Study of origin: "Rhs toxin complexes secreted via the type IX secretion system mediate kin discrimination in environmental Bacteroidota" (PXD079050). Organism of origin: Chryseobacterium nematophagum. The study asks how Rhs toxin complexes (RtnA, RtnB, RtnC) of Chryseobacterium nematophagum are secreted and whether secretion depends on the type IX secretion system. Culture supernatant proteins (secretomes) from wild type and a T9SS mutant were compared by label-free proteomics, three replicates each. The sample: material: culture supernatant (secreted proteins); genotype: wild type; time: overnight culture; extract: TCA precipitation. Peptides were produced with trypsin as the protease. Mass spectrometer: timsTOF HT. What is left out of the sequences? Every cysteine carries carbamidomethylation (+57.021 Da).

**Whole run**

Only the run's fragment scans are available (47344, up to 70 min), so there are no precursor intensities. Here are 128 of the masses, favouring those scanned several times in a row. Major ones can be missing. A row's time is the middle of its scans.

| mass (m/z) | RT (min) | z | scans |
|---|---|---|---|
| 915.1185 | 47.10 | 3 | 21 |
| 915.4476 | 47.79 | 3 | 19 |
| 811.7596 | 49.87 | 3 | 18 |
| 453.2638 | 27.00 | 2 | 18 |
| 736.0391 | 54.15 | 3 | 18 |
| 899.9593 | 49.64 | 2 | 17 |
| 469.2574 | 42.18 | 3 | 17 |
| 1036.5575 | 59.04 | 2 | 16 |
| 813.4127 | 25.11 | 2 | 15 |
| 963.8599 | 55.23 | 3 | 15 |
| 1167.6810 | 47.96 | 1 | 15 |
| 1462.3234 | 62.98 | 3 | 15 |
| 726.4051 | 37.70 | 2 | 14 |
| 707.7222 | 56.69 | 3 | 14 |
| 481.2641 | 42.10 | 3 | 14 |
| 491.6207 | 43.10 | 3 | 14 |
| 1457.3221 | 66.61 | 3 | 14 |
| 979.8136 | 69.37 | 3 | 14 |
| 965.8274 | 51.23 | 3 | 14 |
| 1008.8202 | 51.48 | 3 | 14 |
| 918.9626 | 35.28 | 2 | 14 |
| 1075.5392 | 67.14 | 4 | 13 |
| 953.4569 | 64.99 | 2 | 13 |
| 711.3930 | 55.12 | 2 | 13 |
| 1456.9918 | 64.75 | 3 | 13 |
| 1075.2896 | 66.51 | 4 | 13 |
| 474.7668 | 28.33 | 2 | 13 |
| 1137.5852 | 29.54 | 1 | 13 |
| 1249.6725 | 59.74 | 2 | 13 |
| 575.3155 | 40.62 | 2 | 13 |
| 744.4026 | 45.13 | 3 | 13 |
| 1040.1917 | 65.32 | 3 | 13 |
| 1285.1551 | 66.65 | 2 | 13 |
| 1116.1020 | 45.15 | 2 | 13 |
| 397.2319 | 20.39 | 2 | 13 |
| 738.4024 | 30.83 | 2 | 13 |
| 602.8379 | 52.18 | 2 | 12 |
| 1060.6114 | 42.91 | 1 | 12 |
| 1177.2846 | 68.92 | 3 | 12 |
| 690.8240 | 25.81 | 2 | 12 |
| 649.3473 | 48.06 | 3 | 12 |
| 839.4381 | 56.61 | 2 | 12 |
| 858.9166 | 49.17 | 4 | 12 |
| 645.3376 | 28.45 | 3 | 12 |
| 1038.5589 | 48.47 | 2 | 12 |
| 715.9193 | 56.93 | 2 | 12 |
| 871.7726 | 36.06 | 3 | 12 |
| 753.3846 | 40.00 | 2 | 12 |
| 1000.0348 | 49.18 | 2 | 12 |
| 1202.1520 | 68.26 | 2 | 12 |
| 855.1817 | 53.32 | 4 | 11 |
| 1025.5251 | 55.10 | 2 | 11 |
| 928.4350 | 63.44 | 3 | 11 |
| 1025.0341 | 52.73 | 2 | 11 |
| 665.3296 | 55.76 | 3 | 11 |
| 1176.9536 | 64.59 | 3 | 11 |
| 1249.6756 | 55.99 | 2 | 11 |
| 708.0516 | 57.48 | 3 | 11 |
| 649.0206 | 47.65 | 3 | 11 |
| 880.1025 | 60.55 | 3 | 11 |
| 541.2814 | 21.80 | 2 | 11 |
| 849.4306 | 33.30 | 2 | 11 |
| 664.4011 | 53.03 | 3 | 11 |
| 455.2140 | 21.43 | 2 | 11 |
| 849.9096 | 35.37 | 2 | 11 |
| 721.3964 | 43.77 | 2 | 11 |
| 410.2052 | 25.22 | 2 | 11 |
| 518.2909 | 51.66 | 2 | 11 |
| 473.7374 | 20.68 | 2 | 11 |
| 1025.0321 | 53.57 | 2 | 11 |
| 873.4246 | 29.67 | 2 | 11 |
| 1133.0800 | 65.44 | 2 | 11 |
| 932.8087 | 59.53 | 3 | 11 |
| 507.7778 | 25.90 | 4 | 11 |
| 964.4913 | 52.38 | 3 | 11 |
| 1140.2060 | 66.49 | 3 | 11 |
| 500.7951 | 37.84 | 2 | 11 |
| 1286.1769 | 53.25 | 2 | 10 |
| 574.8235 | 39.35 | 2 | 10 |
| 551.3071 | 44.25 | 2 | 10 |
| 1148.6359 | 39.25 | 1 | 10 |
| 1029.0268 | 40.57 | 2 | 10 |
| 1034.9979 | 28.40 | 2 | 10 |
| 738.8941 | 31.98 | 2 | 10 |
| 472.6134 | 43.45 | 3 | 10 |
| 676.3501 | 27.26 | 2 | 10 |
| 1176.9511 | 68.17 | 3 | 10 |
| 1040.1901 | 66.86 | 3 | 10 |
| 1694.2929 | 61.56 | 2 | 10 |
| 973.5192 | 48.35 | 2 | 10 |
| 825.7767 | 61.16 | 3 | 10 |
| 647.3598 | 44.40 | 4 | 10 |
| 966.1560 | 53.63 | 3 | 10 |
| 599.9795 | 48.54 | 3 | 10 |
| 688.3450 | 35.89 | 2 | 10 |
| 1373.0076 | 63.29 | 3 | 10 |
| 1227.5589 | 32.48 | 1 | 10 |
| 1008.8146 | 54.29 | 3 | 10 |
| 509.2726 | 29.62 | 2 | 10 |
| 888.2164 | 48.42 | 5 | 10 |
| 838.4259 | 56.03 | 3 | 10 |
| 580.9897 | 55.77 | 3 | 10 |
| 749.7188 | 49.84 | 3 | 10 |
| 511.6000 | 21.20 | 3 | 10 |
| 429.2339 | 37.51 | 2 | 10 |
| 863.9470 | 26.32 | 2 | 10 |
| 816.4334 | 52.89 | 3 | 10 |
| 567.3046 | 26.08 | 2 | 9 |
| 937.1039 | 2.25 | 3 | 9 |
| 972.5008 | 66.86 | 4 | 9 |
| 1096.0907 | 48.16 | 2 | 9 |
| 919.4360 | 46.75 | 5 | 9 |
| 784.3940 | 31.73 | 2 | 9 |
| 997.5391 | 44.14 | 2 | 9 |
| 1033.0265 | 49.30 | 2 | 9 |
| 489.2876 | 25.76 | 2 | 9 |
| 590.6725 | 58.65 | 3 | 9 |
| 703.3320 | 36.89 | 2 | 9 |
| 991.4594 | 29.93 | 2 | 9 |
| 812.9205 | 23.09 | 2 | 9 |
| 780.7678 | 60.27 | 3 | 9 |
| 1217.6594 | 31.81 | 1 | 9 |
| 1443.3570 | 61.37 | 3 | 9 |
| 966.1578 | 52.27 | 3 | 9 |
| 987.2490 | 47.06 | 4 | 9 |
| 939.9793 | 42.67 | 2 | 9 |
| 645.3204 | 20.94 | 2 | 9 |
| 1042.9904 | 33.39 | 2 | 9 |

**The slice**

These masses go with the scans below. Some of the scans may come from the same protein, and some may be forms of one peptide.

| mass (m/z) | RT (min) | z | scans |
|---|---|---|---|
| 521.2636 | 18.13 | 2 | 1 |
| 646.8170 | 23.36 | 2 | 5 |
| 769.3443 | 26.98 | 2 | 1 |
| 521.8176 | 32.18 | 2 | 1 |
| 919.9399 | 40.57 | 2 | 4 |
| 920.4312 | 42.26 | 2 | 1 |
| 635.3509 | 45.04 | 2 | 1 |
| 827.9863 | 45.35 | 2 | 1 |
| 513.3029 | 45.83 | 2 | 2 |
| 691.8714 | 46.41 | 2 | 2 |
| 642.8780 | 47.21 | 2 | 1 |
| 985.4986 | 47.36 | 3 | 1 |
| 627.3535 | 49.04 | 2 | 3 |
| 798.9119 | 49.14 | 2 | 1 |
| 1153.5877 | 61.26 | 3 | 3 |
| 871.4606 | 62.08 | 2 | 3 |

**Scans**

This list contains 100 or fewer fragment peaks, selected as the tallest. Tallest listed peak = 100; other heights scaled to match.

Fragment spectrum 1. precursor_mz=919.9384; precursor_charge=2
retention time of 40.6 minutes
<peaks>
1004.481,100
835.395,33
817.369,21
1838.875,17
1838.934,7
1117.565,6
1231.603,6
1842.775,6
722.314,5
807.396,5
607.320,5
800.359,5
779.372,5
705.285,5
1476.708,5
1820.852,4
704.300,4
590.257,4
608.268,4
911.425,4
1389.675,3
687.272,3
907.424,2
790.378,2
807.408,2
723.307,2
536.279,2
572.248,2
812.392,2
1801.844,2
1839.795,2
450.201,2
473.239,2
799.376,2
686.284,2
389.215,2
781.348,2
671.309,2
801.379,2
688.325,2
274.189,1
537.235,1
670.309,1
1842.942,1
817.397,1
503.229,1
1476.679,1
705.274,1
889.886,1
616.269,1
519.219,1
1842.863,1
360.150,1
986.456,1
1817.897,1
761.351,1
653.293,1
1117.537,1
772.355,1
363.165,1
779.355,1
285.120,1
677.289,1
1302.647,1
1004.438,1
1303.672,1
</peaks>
Assignments:
m/z 274.189: y_2
m/z 360.150: SSAN internal
m/z 363.165: b_4
m/z 389.215: y_3
m/z 450.201: b_5
m/z 519.219: b_6-H2O
m/z 536.279: y_4
m/z 537.235: b_6
m/z 590.257: b_7-H2O
m/z 607.320: y_5
m/z 608.268: b_7
m/z 616.269: PQGDAF internal
m/z 704.300: b_8-H2O
m/z 705.285: b_8-NH3
m/z 722.314: b_8
m/z 761.351: y_7-H2O
m/z 779.372: y_7
m/z 807.396: a_9
m/z 812.392: y_15 2+
m/z 817.397: b_9-H2O
m/z 835.395: b_9
m/z 907.424: y_8
m/z 911.425: p-NH3 2+
m/z 986.456: y_9-H2O
m/z 1004.481: y_9
m/z 1117.537: b_12
m/z 1117.565: y_10
m/z 1231.603: y_11
m/z 1302.647: y_12
m/z 1389.675: y_13
m/z 1476.708: y_14
m/z 1838.875: p
First choice: GSAFSSANIPQGDAFDVR
Estimated confidence: confident, 99%

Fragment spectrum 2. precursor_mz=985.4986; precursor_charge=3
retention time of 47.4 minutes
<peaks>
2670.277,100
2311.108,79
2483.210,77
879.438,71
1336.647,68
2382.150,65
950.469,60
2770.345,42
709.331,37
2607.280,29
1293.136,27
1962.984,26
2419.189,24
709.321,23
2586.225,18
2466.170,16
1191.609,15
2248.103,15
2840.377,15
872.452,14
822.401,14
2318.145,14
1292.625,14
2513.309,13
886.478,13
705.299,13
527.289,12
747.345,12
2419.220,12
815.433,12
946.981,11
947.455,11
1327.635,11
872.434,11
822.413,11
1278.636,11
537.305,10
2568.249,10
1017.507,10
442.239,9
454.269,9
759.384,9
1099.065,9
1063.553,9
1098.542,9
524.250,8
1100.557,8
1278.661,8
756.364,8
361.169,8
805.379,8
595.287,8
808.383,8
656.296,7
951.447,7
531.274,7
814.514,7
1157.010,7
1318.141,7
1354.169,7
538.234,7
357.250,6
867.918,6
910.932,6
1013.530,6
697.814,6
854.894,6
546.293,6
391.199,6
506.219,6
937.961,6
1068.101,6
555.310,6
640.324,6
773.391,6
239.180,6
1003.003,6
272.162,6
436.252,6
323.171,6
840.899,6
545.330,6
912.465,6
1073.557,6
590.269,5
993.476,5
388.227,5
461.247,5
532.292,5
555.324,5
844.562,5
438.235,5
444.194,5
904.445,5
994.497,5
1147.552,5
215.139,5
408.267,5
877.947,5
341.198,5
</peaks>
Assignments:
m/z 215.139: TL internal
m/z 272.162: GTL internal
m/z 361.169: STTA internal
m/z 454.269: b_5-H2O
m/z 524.250: y_4
m/z 555.310: b_6-H2O
m/z 595.287: y_5
m/z 709.331: y_6
m/z 759.384: b_8
m/z 805.379: y_7-NH3
m/z 815.433: y_8-CH4SO
m/z 822.413: y_7
m/z 872.452: y_18 2+
m/z 879.438: y_8
m/z 886.478: y_9-CH4SO
m/z 904.445: b_9-H2O
m/z 910.932: b_19 2+
m/z 950.469: y_9
m/z 993.476: b_10
m/z 1003.003: b_21 2+
m/z 1063.553: y_10
m/z 1098.542: y_22 2+
m/z 1147.552: y_23-NH3 2+
m/z 1191.609: y_12
m/z 1278.636: y_13
m/z 1292.625: y_26 2+
m/z 1293.136: y_26 2+ isotope
m/z 1327.635: y_27-NH3 2+
m/z 2311.108: y_23
m/z 2318.145: y_24-CH4SO
m/z 2382.150: y_24
m/z 2419.189: y_25-CH4SO
m/z 2466.170: y_25-NH3
m/z 2483.210: y_25
m/z 2607.280: y_27-CH4SO
m/z 2770.345: y_28
First choice: LAVSTTADYAAFHGGTLSGALAGINATM[Oxidation]TR
Estimated confidence: confident, 99%

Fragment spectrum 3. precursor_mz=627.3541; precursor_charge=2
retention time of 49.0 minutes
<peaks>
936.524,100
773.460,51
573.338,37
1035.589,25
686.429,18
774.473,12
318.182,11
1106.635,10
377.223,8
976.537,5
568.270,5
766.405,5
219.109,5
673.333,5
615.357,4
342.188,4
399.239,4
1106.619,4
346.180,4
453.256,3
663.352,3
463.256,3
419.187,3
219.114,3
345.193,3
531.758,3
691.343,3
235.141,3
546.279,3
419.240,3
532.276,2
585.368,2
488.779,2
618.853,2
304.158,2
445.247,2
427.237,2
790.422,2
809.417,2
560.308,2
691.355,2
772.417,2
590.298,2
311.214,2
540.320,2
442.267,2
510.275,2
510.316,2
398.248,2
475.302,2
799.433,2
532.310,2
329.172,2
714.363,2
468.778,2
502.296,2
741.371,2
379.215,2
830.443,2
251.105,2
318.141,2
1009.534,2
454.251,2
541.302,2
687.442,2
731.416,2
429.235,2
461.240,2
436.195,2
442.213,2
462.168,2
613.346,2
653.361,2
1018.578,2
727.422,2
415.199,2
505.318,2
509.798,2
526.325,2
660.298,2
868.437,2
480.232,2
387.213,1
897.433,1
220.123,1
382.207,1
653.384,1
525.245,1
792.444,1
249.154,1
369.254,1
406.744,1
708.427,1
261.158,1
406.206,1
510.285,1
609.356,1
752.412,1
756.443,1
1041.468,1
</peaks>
Assignments:
m/z 219.114: b_2
m/z 251.105: YS internal
m/z 318.182: b_3
m/z 377.223: y_3
m/z 427.237: PVMV internal
m/z 461.240: YSLP internal
m/z 463.256: VYSL internal
m/z 573.338: y_5
m/z 663.352: b_6-H2O
m/z 686.429: y_6
m/z 773.460: y_7
m/z 936.524: y_8
m/z 1035.589: y_9
m/z 1106.635: y_10
First choice: FAVYSLPVMVK
Estimated confidence: confident, 99%

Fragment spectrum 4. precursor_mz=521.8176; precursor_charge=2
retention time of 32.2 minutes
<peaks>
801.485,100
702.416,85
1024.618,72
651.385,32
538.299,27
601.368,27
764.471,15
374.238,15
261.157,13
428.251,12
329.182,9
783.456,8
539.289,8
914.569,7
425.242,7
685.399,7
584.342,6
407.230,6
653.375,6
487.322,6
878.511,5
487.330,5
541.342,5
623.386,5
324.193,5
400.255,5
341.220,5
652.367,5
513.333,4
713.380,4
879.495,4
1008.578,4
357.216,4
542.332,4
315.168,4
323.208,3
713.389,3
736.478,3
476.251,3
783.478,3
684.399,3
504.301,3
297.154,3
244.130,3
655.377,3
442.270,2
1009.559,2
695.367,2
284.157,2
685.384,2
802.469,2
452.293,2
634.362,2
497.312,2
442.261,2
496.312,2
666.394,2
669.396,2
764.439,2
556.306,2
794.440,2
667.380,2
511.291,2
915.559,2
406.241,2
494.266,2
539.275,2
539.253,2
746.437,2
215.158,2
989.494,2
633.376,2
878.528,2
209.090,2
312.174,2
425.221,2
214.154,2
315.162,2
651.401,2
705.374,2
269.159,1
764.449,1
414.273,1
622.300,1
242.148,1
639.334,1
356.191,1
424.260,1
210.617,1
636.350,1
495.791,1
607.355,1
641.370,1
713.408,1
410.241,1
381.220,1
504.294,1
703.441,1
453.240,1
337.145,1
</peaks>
Assignments:
m/z 214.154: a_2
m/z 242.148: b_2
m/z 244.130: y_2-NH3
m/z 261.157: y_2
m/z 297.154: VTN-H2O internal
m/z 315.168: VTN internal
m/z 323.208: b_3-H2O
m/z 324.193: b_3-NH3
m/z 329.182: TNL internal
m/z 341.220: b_3
m/z 357.216: y_3-NH3
m/z 374.238: y_3
m/z 414.273: a_4
m/z 424.260: b_4-H2O
m/z 425.242: b_4-NH3
m/z 428.251: IVTN internal
m/z 442.270: b_4
m/z 487.322: y_4
m/z 538.299: b_5-H2O
m/z 539.289: b_5-NH3
m/z 556.306: b_5
m/z 584.342: y_5-NH3
m/z 601.368: y_5
m/z 651.385: b_6-H2O
m/z 652.367: b_6-NH3
m/z 669.396: b_6
m/z 684.399: y_6-H2O
m/z 685.384: y_6-NH3
m/z 702.416: y_6
m/z 764.471: b_7-H2O
m/z 783.478: y_7-H2O
m/z 801.485: y_7
m/z 878.511: b_8-H2O
m/z 879.495: b_8-NH3
m/z 914.569: y_8
First choice: QIVTNLINK
Estimated confidence: confident, 99%

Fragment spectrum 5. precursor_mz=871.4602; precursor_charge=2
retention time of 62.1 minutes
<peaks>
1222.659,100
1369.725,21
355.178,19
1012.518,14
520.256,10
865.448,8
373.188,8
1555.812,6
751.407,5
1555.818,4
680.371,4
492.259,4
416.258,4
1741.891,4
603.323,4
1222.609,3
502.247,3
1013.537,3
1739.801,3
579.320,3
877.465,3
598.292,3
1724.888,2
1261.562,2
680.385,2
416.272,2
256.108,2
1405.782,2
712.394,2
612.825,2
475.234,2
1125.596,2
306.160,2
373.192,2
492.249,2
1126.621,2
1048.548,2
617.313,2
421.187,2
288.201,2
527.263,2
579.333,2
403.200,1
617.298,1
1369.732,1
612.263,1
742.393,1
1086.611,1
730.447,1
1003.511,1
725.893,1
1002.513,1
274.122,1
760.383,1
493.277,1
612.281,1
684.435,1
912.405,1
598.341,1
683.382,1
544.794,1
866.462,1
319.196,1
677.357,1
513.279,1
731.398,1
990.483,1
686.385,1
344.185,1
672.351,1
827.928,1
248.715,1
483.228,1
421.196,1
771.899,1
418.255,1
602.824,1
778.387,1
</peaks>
Assignments:
m/z 288.201: y_2
m/z 355.178: b_3-H2O
m/z 373.188: b_3
m/z 416.258: y_3
m/z 421.187: SWF internal
m/z 492.259: a_4
m/z 502.247: b_4-H2O
m/z 520.256: b_4
m/z 579.320: y_4
m/z 602.824: y_10-H2O 2+
m/z 603.323: y_10-NH3 2+
m/z 617.313: b_5
m/z 680.371: y_5
m/z 712.394: b_6-H2O
m/z 751.407: y_6
m/z 865.448: y_7
m/z 877.465: b_7
m/z 1012.518: y_8
m/z 1125.596: y_9
m/z 1222.659: y_10
m/z 1369.725: y_11
m/z 1555.812: y_12
First choice: VSWFPIFNATYQIR
Estimated confidence: confident, 99%

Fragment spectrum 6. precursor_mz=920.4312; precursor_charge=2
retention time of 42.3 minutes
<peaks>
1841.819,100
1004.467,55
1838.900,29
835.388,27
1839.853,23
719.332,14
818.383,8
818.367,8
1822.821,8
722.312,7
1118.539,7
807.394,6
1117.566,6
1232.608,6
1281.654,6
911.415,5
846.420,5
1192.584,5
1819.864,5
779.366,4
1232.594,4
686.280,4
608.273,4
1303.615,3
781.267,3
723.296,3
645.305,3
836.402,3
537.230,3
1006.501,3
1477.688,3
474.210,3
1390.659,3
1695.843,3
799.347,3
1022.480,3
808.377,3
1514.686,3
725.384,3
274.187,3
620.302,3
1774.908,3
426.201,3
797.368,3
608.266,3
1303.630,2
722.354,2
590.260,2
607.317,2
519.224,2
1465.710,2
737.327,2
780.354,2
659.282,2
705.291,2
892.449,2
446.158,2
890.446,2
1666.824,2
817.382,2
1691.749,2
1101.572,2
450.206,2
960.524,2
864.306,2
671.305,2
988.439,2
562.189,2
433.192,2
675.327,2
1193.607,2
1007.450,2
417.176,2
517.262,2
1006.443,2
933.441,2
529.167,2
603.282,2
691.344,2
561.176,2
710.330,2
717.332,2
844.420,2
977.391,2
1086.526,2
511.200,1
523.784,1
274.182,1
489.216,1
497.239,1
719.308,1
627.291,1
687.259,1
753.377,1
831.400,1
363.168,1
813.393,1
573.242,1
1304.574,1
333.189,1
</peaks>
Against scan 1, the neutral mass is about 0.99 Da heavier. The peaks in common include that scan's b_5, b_6, b_7, b_8, b_9, y_2, y_5 and y_7. Moved by the same mass: scan 1's y_10 to 1118.539, y_11 to 1232.594, y_12 to 1303.630, y_13 to 1390.659, y_14 to 1477.688.
Assignments:
m/z 274.187: y_2
m/z 363.168: b_4
m/z 450.206: b_5
m/z 519.224: b_6-H2O
m/z 537.230: b_6
m/z 590.260: b_7-H2O
m/z 607.317: y_5
m/z 608.266: b_7
m/z 705.291: b_8-NH3
m/z 722.312: b_8
m/z 722.354: y_6
m/z 779.366: y_7
m/z 807.394: a_9
m/z 817.382: b_9-H2O
m/z 818.367: b_9-NH3
m/z 835.388: b_9
m/z 911.415: p-H2O 2+
m/z 988.439: y_9-NH3
m/z 1118.539: y_10
m/z 1232.594: y_11
m/z 1303.630: y_12
m/z 1304.574: b_14
m/z 1390.659: y_13
m/z 1477.688: y_14
m/z 1839.853: p
First choice: GSAFSSANIPQ[Deamidated]GDAFDVR
Estimated confidence: probable, 95%

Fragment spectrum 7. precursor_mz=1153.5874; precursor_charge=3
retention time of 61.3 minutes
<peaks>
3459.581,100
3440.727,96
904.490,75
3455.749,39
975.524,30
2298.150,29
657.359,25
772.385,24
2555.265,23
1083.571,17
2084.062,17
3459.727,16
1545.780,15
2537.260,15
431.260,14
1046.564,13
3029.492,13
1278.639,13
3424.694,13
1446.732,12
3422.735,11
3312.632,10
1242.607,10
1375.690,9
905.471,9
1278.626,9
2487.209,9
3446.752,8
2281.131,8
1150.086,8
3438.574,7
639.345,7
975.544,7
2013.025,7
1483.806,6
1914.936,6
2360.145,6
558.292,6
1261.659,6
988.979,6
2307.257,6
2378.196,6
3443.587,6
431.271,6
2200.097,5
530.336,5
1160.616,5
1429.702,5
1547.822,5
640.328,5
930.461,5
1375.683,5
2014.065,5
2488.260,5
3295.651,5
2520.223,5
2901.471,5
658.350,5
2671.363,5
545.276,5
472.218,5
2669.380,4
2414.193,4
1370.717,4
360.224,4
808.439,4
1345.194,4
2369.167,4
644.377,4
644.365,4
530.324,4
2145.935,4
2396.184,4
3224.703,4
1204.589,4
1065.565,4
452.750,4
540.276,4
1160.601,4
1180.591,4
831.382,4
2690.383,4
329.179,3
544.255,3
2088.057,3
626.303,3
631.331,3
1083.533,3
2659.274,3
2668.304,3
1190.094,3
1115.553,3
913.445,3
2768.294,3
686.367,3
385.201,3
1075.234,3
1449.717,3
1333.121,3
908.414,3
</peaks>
Assignments:
m/z 329.179: b_3
m/z 360.224: y_3
m/z 431.260: y_4
m/z 452.750: y_8 2+
m/z 472.218: WDVA internal
m/z 530.324: y_5
m/z 540.276: b_5-H2O
m/z 545.276: PYNVA internal
m/z 558.292: b_5
m/z 631.331: y_12 2+
m/z 639.345: b_6-H2O
m/z 640.328: b_6-NH3
m/z 644.377: y_6
m/z 657.359: b_6
m/z 772.385: b_7
m/z 904.490: y_8
m/z 975.524: y_9
m/z 1046.564: y_10
m/z 1065.565: b_10-H2O
m/z 1083.571: b_10
m/z 1160.601: y_11
m/z 1261.659: y_12
m/z 1370.717: b_13
m/z 1375.690: y_13
m/z 1429.702: y_14-NH3
m/z 1446.732: y_14
m/z 1483.806: b_14
m/z 1545.780: y_15
m/z 2013.025: b_18
m/z 2084.062: b_19
m/z 2281.131: b_21-H2O
m/z 2396.184: b_22-NH3
m/z 2537.260: b_24-H2O
m/z 2555.265: b_24
m/z 2669.380: y_25-H2O
m/z 2901.471: y_27
m/z 3029.492: y_28
m/z 3295.651: b_31-NH3
m/z 3312.632: b_31
First choice: INTTQVDPTISSLIEWDVANTNAAPYNVANVK
Estimated confidence: confident, 99%

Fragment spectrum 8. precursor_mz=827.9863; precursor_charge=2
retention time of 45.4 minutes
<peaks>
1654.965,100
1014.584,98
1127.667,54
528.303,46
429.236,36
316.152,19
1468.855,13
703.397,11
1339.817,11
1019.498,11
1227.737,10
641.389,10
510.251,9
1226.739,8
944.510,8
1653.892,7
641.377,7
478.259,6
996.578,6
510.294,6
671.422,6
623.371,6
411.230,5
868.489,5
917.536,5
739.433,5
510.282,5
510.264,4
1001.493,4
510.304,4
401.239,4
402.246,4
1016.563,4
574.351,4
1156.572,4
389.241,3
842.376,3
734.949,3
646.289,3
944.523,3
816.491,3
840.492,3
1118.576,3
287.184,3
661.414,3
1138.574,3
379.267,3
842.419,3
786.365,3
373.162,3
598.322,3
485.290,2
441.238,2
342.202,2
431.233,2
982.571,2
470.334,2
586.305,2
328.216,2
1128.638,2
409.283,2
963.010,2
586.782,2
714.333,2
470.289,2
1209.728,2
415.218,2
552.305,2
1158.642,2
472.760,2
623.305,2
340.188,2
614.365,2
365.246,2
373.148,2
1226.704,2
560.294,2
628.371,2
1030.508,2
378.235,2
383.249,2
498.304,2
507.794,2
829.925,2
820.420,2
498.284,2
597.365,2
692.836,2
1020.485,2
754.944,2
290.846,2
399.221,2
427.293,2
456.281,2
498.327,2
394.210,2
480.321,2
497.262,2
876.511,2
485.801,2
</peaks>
Assignments:
m/z 316.152: b_3
m/z 342.202: VEI internal
m/z 389.241: y_3
m/z 401.239: a_4
m/z 411.230: b_4-H2O
m/z 429.236: b_4
m/z 441.238: PTLE internal
m/z 507.794: y_9 2+
m/z 510.294: b_5-H2O
m/z 528.303: b_5
m/z 574.351: y_5
m/z 623.371: b_6-H2O
m/z 641.389: b_6
m/z 661.414: y_12-H2O 2+
m/z 703.397: y_6
m/z 734.949: y_13 2+
m/z 754.944: b_14 2+
m/z 816.491: y_7
m/z 917.536: y_8
m/z 996.578: y_9-H2O
m/z 1014.584: y_9
m/z 1127.667: y_10
m/z 1209.728: y_11-NH3
m/z 1226.739: y_11
m/z 1227.737: y_11 isotope
m/z 1339.817: y_12
m/z 1468.855: y_13
m/z 1654.965: p
First choice: SVEIVLPTLEGKLEK
Estimated confidence: confident, 99%

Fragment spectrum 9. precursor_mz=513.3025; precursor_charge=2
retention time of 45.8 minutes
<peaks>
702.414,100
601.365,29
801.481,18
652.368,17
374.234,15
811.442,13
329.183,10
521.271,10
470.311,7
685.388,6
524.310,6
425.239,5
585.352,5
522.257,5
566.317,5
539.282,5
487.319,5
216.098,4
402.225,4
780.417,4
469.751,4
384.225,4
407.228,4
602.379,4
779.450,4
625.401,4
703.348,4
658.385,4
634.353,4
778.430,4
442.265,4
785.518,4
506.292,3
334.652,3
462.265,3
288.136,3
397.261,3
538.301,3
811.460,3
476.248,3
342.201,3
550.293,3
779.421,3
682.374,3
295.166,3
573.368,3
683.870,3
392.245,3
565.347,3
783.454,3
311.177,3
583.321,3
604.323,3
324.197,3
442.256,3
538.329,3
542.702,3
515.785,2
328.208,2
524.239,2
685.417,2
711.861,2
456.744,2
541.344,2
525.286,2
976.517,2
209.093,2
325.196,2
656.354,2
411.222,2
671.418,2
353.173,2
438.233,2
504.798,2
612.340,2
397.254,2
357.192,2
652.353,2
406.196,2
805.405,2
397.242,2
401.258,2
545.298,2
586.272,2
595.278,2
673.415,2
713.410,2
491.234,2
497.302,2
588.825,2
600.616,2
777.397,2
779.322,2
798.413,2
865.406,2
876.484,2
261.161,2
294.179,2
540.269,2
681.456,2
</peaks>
Against scan 4, this peptide measures about 17.03 Da lighter. Shared peaks include scan 4's y_2, y_3, y_4, y_5, y_6 and y_7. Shifted by that mass: scan 4's b_3 to 324.197, b_4 to 425.239, b_5 to 539.282, b_6 to 652.368.
Assignments:
m/z 216.098: TN internal
m/z 261.161: y_2
m/z 324.197: b_3
m/z 329.183: TNL internal
m/z 374.234: y_3
m/z 392.245: y_7-H2O 2+
m/z 397.242: a_4
m/z 407.228: b_4-H2O
m/z 425.239: b_4
m/z 442.265: TNLI internal
m/z 487.319: y_4
m/z 504.798: p-NH3 2+
m/z 521.271: b_5-H2O
m/z 522.257: b_5-NH3
m/z 539.282: b_5
m/z 601.365: y_5
m/z 634.353: b_6-H2O
m/z 652.368: b_6
m/z 685.388: y_6-NH3
m/z 702.414: y_6
m/z 801.481: y_7
First choice: [Gln->pyro-Glu]-QIVTNLINK
Estimated confidence: confident, 99%

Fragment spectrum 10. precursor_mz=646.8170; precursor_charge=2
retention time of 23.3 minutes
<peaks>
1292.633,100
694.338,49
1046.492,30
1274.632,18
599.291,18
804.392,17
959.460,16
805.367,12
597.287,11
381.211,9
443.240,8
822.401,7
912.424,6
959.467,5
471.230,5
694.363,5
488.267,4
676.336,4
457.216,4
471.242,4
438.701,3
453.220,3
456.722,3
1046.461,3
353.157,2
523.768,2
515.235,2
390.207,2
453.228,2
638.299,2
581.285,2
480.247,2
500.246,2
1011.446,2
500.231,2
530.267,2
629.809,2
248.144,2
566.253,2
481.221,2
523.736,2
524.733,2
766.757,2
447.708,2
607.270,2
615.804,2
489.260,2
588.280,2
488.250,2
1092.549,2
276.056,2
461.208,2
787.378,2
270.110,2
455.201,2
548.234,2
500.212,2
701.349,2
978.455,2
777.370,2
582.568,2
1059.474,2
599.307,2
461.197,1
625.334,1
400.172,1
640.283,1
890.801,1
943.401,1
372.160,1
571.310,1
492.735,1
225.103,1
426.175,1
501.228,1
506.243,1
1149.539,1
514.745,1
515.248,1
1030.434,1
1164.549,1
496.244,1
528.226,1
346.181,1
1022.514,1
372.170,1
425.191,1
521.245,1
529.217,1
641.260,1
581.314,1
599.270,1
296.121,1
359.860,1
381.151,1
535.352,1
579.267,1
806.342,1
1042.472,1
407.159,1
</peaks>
Assignments:
m/z 353.157: SHQ internal
m/z 381.211: y_3
m/z 443.240: a_4
m/z 447.708: b_8-H2O 2+
m/z 453.228: b_4-H2O
m/z 456.722: b_8 2+
m/z 471.230: b_4
m/z 496.244: y_4
m/z 514.745: y_9-H2O 2+
m/z 515.235: y_9-NH3 2+
m/z 515.248: y_9-H2O 2+ isotope
m/z 521.245: b_9-H2O 2+
m/z 548.234: PTDFS internal
m/z 579.267: y_5-H2O
m/z 581.285: b_5-H2O
m/z 588.280: y_10-H2O 2+
m/z 597.287: y_5
m/z 599.291: b_5
m/z 638.299: p-NH3 2+
m/z 676.336: y_6-H2O
m/z 694.338: y_6
m/z 804.392: y_7-H2O
m/z 805.367: y_7-NH3
m/z 822.401: y_7
m/z 912.424: b_8
m/z 959.460: y_8
m/z 1042.472: b_9-NH3
m/z 1046.492: y_9
m/z 1059.474: b_9
m/z 1292.633: p
First choice: VFSHQPTDFSK
Estimated confidence: confident, 99%

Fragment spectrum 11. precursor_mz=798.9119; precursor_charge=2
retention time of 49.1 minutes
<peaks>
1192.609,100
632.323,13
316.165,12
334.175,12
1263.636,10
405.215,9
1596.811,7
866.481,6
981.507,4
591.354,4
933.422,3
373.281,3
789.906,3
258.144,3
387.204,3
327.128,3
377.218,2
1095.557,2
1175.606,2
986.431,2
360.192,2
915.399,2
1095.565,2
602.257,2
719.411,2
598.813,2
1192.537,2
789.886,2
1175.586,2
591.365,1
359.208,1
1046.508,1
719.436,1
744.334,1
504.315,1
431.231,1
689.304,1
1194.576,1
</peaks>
Assignments:
m/z 258.144: SVA internal
m/z 316.165: b_3-H2O
m/z 327.128: PND internal
m/z 334.175: b_3
m/z 373.281: y_3
m/z 377.218: a_4
m/z 387.204: b_4-H2O
m/z 405.215: b_4
m/z 504.315: y_4
m/z 591.354: y_5
m/z 602.257: PNDFQ internal
m/z 632.323: y_11 2+
m/z 719.411: y_6
m/z 789.906: p-H2O 2+
m/z 866.481: y_7
m/z 981.507: y_8
m/z 1095.557: y_9
m/z 1175.586: y_10-NH3
m/z 1192.609: y_10
m/z 1263.636: y_11
m/z 1596.811: p
First choice: FSVAPNDFQSMIIK
Estimated confidence: confident, 99%

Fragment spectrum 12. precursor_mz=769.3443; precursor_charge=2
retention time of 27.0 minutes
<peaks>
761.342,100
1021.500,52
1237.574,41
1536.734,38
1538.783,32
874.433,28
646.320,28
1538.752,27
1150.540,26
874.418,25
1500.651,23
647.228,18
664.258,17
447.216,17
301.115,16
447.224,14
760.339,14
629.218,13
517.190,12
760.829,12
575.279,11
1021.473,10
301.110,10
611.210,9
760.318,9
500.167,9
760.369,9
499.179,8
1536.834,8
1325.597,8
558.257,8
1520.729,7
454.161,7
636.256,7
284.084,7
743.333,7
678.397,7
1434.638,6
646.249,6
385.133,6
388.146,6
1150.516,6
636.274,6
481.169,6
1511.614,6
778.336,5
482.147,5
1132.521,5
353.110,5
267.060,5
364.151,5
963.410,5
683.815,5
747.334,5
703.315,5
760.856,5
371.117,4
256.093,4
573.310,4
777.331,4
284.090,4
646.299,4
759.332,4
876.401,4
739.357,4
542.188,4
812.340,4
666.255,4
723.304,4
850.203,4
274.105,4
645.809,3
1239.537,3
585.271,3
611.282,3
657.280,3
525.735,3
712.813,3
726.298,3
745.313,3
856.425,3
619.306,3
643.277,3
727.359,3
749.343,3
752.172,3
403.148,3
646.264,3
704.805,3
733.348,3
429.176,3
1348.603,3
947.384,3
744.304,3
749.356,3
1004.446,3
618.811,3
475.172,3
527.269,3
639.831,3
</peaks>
Assignments:
m/z 256.093: GES-H2O internal
m/z 274.105: GES internal
m/z 284.090: b_3-NH3
m/z 301.115: b_3
m/z 364.151: SEF internal
m/z 371.117: b_4-NH3
m/z 388.146: b_4
m/z 403.148: GESE internal
m/z 429.176: QGQD internal
m/z 447.216: y_4
m/z 447.224: FIDA internal
m/z 499.179: b_5-H2O
m/z 500.167: b_5-NH3
m/z 517.190: b_5
m/z 558.257: y_5-NH3
m/z 575.279: y_5
m/z 646.249: b_6-H2O
m/z 646.320: y_6
m/z 647.228: b_6-NH3
m/z 664.258: b_6
m/z 683.815: y_12 2+
m/z 703.315: y_13-H2O 2+
m/z 743.333: y_7-H2O
m/z 749.343: a_7
m/z 759.332: b_7-H2O
m/z 760.318: b_7-NH3
m/z 760.339: p-H2O 2+
m/z 760.829: p-NH3 2+
m/z 761.342: y_7
m/z 777.331: b_7
m/z 856.425: y_8-H2O
m/z 874.433: y_8
m/z 963.410: b_9
m/z 1021.500: y_9
m/z 1132.521: y_10-H2O
m/z 1150.540: y_10
m/z 1237.574: y_11
m/z 1348.603: y_12-H2O
First choice: NGESEFIDAQGQDK
Estimated confidence: confident, 99%

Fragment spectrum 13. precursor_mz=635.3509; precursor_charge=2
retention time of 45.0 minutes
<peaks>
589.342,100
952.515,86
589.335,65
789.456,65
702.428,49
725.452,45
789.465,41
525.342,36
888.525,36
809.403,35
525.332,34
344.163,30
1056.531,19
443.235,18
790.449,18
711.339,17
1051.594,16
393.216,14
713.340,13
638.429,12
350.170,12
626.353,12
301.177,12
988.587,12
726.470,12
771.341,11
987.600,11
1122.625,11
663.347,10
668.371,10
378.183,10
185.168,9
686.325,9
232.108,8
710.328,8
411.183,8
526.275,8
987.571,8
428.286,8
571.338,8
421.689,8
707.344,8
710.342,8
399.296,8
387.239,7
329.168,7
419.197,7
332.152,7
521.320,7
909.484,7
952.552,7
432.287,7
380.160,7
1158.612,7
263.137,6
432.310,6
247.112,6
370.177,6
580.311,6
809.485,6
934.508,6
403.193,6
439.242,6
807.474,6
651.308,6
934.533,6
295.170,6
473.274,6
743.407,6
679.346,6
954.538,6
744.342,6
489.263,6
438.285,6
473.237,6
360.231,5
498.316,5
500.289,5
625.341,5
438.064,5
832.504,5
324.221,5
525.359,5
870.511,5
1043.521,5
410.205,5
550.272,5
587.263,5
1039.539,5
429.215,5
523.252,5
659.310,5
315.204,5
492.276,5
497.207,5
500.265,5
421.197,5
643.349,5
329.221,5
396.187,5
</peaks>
Against scan 3, the neutral mass is about 15.99 Da heavier. Moved by the same mass: scan 3's y_3 to 393.216, y_5 to 589.335, y_6 to 702.428, y_7 to 789.456, y_8 to 952.515.
Assignments:
m/z 295.170: y_5 2+
m/z 329.221: y_3-CH4SO
m/z 344.163: PVM[Oxidation] internal
m/z 350.170: VYS internal
m/z 393.216: y_3
m/z 428.286: y_4-CH4SO
m/z 443.235: PVM[Oxidation]V internal
m/z 492.276: y_4
m/z 525.342: y_5-CH4SO
m/z 550.272: b_5-H2O
m/z 589.335: y_5
m/z 626.353: p-H2O 2+
m/z 663.347: b_6-H2O
m/z 702.428: y_6
m/z 725.452: y_7-CH4SO
m/z 789.456: y_7
m/z 934.508: y_8-H2O
m/z 952.515: y_8
m/z 1051.594: y_9
m/z 1122.625: y_10
First choice: FAVYSLPVM[Oxidation]VK
Estimated confidence: confident, 99%

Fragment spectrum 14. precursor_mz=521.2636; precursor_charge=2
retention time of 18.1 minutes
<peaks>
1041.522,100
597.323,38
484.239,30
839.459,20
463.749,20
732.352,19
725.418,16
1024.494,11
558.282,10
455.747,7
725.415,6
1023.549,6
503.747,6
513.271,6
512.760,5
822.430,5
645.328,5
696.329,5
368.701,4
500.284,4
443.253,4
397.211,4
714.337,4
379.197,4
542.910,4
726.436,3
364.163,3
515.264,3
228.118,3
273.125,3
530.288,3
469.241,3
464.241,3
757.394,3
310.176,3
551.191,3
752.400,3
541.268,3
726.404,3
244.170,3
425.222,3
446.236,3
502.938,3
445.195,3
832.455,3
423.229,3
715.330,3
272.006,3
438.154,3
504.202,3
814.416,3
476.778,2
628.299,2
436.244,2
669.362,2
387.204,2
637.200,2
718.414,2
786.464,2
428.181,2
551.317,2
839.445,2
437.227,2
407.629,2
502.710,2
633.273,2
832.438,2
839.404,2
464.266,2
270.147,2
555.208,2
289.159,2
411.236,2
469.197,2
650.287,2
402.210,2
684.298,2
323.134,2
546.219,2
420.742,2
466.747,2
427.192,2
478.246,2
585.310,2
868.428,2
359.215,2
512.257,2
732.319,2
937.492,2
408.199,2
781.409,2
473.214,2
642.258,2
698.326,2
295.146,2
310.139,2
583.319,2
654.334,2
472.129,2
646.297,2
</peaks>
Assignments:
m/z 310.176: y_2
m/z 379.197: y_3-H2O
m/z 397.211: y_3
m/z 427.192: b_4-H2O
m/z 428.181: b_4-NH3
m/z 463.749: y_8 2+
m/z 484.239: y_4
m/z 512.257: p-H2O 2+
m/z 530.288: a_5
m/z 558.282: b_5
m/z 597.323: y_5
m/z 628.299: b_6-NH3
m/z 714.337: b_7-H2O
m/z 715.330: b_7-NH3
m/z 725.418: y_6
m/z 732.352: b_7
m/z 822.430: y_7-NH3
m/z 839.459: y_7
m/z 1041.522: p
First choice: DSNKLSSYK
Estimated confidence: confident, 99%

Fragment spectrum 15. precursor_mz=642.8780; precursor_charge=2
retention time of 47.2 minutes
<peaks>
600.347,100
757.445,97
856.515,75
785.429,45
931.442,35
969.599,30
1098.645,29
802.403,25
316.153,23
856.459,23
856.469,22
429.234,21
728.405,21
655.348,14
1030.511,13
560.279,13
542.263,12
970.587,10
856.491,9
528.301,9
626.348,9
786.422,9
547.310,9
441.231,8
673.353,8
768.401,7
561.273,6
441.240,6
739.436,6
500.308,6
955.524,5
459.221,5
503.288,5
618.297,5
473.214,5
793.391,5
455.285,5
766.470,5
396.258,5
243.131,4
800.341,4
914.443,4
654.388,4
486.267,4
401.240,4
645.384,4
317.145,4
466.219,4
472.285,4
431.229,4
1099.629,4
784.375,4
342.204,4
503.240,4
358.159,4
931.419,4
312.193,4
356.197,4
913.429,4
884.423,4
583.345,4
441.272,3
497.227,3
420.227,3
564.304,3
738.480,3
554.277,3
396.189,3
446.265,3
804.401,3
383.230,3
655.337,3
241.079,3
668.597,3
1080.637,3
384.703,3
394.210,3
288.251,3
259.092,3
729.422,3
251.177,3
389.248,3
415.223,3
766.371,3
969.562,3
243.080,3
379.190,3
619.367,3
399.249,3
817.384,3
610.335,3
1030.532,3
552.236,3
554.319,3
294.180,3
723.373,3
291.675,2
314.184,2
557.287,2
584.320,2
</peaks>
Against scan 8, this peptide measures about 370.22 Da lighter. Shared peaks include scan 8's b_3, b_4 and b_5. Moved by the same mass: that scan's y_7 to 446.265 (y_4 here), y_8 to 547.310 (y_5 here), y_10 to 757.445 (y_7 here), y_11 to 856.515 (y_8 here), y_12 to 969.599 (y_9 here).
Assignments:
m/z 294.180: LPT-H2O internal
m/z 312.193: LPT internal
m/z 316.153: b_3
m/z 342.204: VEI internal
m/z 401.240: a_4
m/z 429.234: b_4
m/z 441.272: VEIV internal
m/z 446.265: y_4
m/z 455.285: EIVL internal
m/z 500.308: a_5
m/z 528.301: b_5
m/z 547.310: y_5
m/z 626.348: y_6-H2O
m/z 739.436: y_7-H2O
m/z 757.445: y_7
m/z 856.515: y_8
m/z 969.599: y_9
m/z 1080.637: y_10-H2O
m/z 1098.645: y_10
First choice: SVEIVLPTLEGK
Estimated confidence: confident, 99%

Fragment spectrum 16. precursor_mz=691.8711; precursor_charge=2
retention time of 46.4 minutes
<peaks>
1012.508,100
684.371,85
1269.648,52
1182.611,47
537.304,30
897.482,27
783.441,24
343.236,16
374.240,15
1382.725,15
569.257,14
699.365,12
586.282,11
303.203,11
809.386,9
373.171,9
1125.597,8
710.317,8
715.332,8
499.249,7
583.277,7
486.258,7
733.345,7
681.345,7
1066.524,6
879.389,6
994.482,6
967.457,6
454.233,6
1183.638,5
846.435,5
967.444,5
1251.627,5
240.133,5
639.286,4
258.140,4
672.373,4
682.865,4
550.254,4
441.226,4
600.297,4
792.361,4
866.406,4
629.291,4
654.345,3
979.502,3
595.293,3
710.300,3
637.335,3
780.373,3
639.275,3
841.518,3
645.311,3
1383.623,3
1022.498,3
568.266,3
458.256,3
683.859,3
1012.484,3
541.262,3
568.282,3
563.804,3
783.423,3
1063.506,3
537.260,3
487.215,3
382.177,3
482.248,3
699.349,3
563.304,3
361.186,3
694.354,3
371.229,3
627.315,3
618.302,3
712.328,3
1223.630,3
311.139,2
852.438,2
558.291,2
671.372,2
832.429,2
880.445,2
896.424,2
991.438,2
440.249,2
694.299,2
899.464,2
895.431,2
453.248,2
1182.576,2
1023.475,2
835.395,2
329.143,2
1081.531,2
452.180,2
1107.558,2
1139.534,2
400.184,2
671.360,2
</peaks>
Assignments:
m/z 240.133: b_3-H2O
m/z 303.203: y_3
m/z 311.139: FY internal
m/z 329.143: DNV internal
m/z 343.236: a_4
m/z 361.186: NVF internal
m/z 371.229: b_4
m/z 373.171: SGID internal
m/z 374.240: y_4
m/z 382.177: FYA internal
m/z 400.184: GIDN internal
m/z 486.258: b_5
m/z 537.304: y_5
m/z 563.304: y_10 2+
m/z 563.804: y_10 2+ isotope
m/z 583.277: b_6-NH3
m/z 600.297: b_6
m/z 671.372: a_7
m/z 682.865: p-H2O 2+
m/z 684.371: y_6
m/z 699.365: b_7
m/z 783.441: y_7
m/z 846.435: b_8
m/z 880.445: y_8-NH3
m/z 897.482: y_8
m/z 1012.508: y_9
m/z 1063.506: b_10-NH3
m/z 1125.597: y_10
m/z 1182.611: y_11
m/z 1251.627: y_12-H2O
m/z 1269.648: y_12
m/z 1382.725: p
First choice: ISGIDNVFYAVGK
Estimated confidence: confident, 99%

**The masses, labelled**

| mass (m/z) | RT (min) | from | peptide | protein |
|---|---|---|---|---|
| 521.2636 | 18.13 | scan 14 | DSNKLSSYK | T9SS C-terminal target domain-containing protein (A0A3M7L8W7) |
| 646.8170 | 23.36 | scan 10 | VFSHQPTDFSK | T9SS C-terminal target domain-containing protein (A0A3M7L8W7) |
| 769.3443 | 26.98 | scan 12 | NGESEFIDAQGQDK | T9SS C-terminal target domain-containing protein (A0A3M7L8W7) |
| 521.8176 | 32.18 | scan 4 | QIVTNLINK | T9SS C-terminal target domain-containing protein (A0A3M7L8W7) |
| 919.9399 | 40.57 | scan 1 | GSAFSSANIPQGDAFDVR | T9SS C-terminal target domain-containing protein (A0A3M7L8W7) |
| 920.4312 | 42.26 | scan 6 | GSAFSSANIPQ[Deamidated]GDAFDVR | T9SS C-terminal target domain-containing protein (A0A3M7L8W7) |
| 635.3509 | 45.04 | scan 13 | FAVYSLPVM[Oxidation]VK | T9SS C-terminal target domain-containing protein (A0A3M7L8W7) |
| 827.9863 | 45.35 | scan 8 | SVEIVLPTLEGKLEK | T9SS C-terminal target domain-containing protein (A0A3M7L8W7) |
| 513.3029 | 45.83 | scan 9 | [Gln->pyro-Glu]-QIVTNLINK | T9SS C-terminal target domain-containing protein (A0A3M7L8W7) |
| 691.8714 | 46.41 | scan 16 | ISGIDNVFYAVGK | T9SS C-terminal target domain-containing protein (A0A3M7L8W7) |
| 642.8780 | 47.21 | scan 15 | SVEIVLPTLEGK | T9SS C-terminal target domain-containing protein (A0A3M7L8W7) |
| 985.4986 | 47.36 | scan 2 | LAVSTTADYAAFHGGTLSGALAGINATM[Oxidation]TR | T9SS C-terminal target domain-containing protein (A0A3M7L8W7) |
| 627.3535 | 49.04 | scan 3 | FAVYSLPVMVK | T9SS C-terminal target domain-containing protein (A0A3M7L8W7) |
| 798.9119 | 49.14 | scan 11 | FSVAPNDFQSMIIK | T9SS C-terminal target domain-containing protein (A0A3M7L8W7) |
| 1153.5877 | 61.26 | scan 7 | INTTQVDPTISSLIEWDVANTNAAPYNVANVK | T9SS C-terminal target domain-containing protein (A0A3M7L8W7) |
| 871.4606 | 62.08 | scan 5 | VSWFPIFNATYQIR | T9SS C-terminal target domain-containing protein (A0A3M7L8W7) |

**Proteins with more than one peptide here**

- Scans 1, 2, 3, 4, 5, 6, 7, 8, 9, 10, 11, 12, 13, 14, 15 and 16: 13 peptides of T9SS C-terminal target domain-containing protein (D1632_15930, A0A3M7L8W7). These scans cover residues 32-40, 62-87, 112-139, 177-187, 198-227, 323-340, 397-405, 551-582, 623-635 and 663-676 of its 968 residues.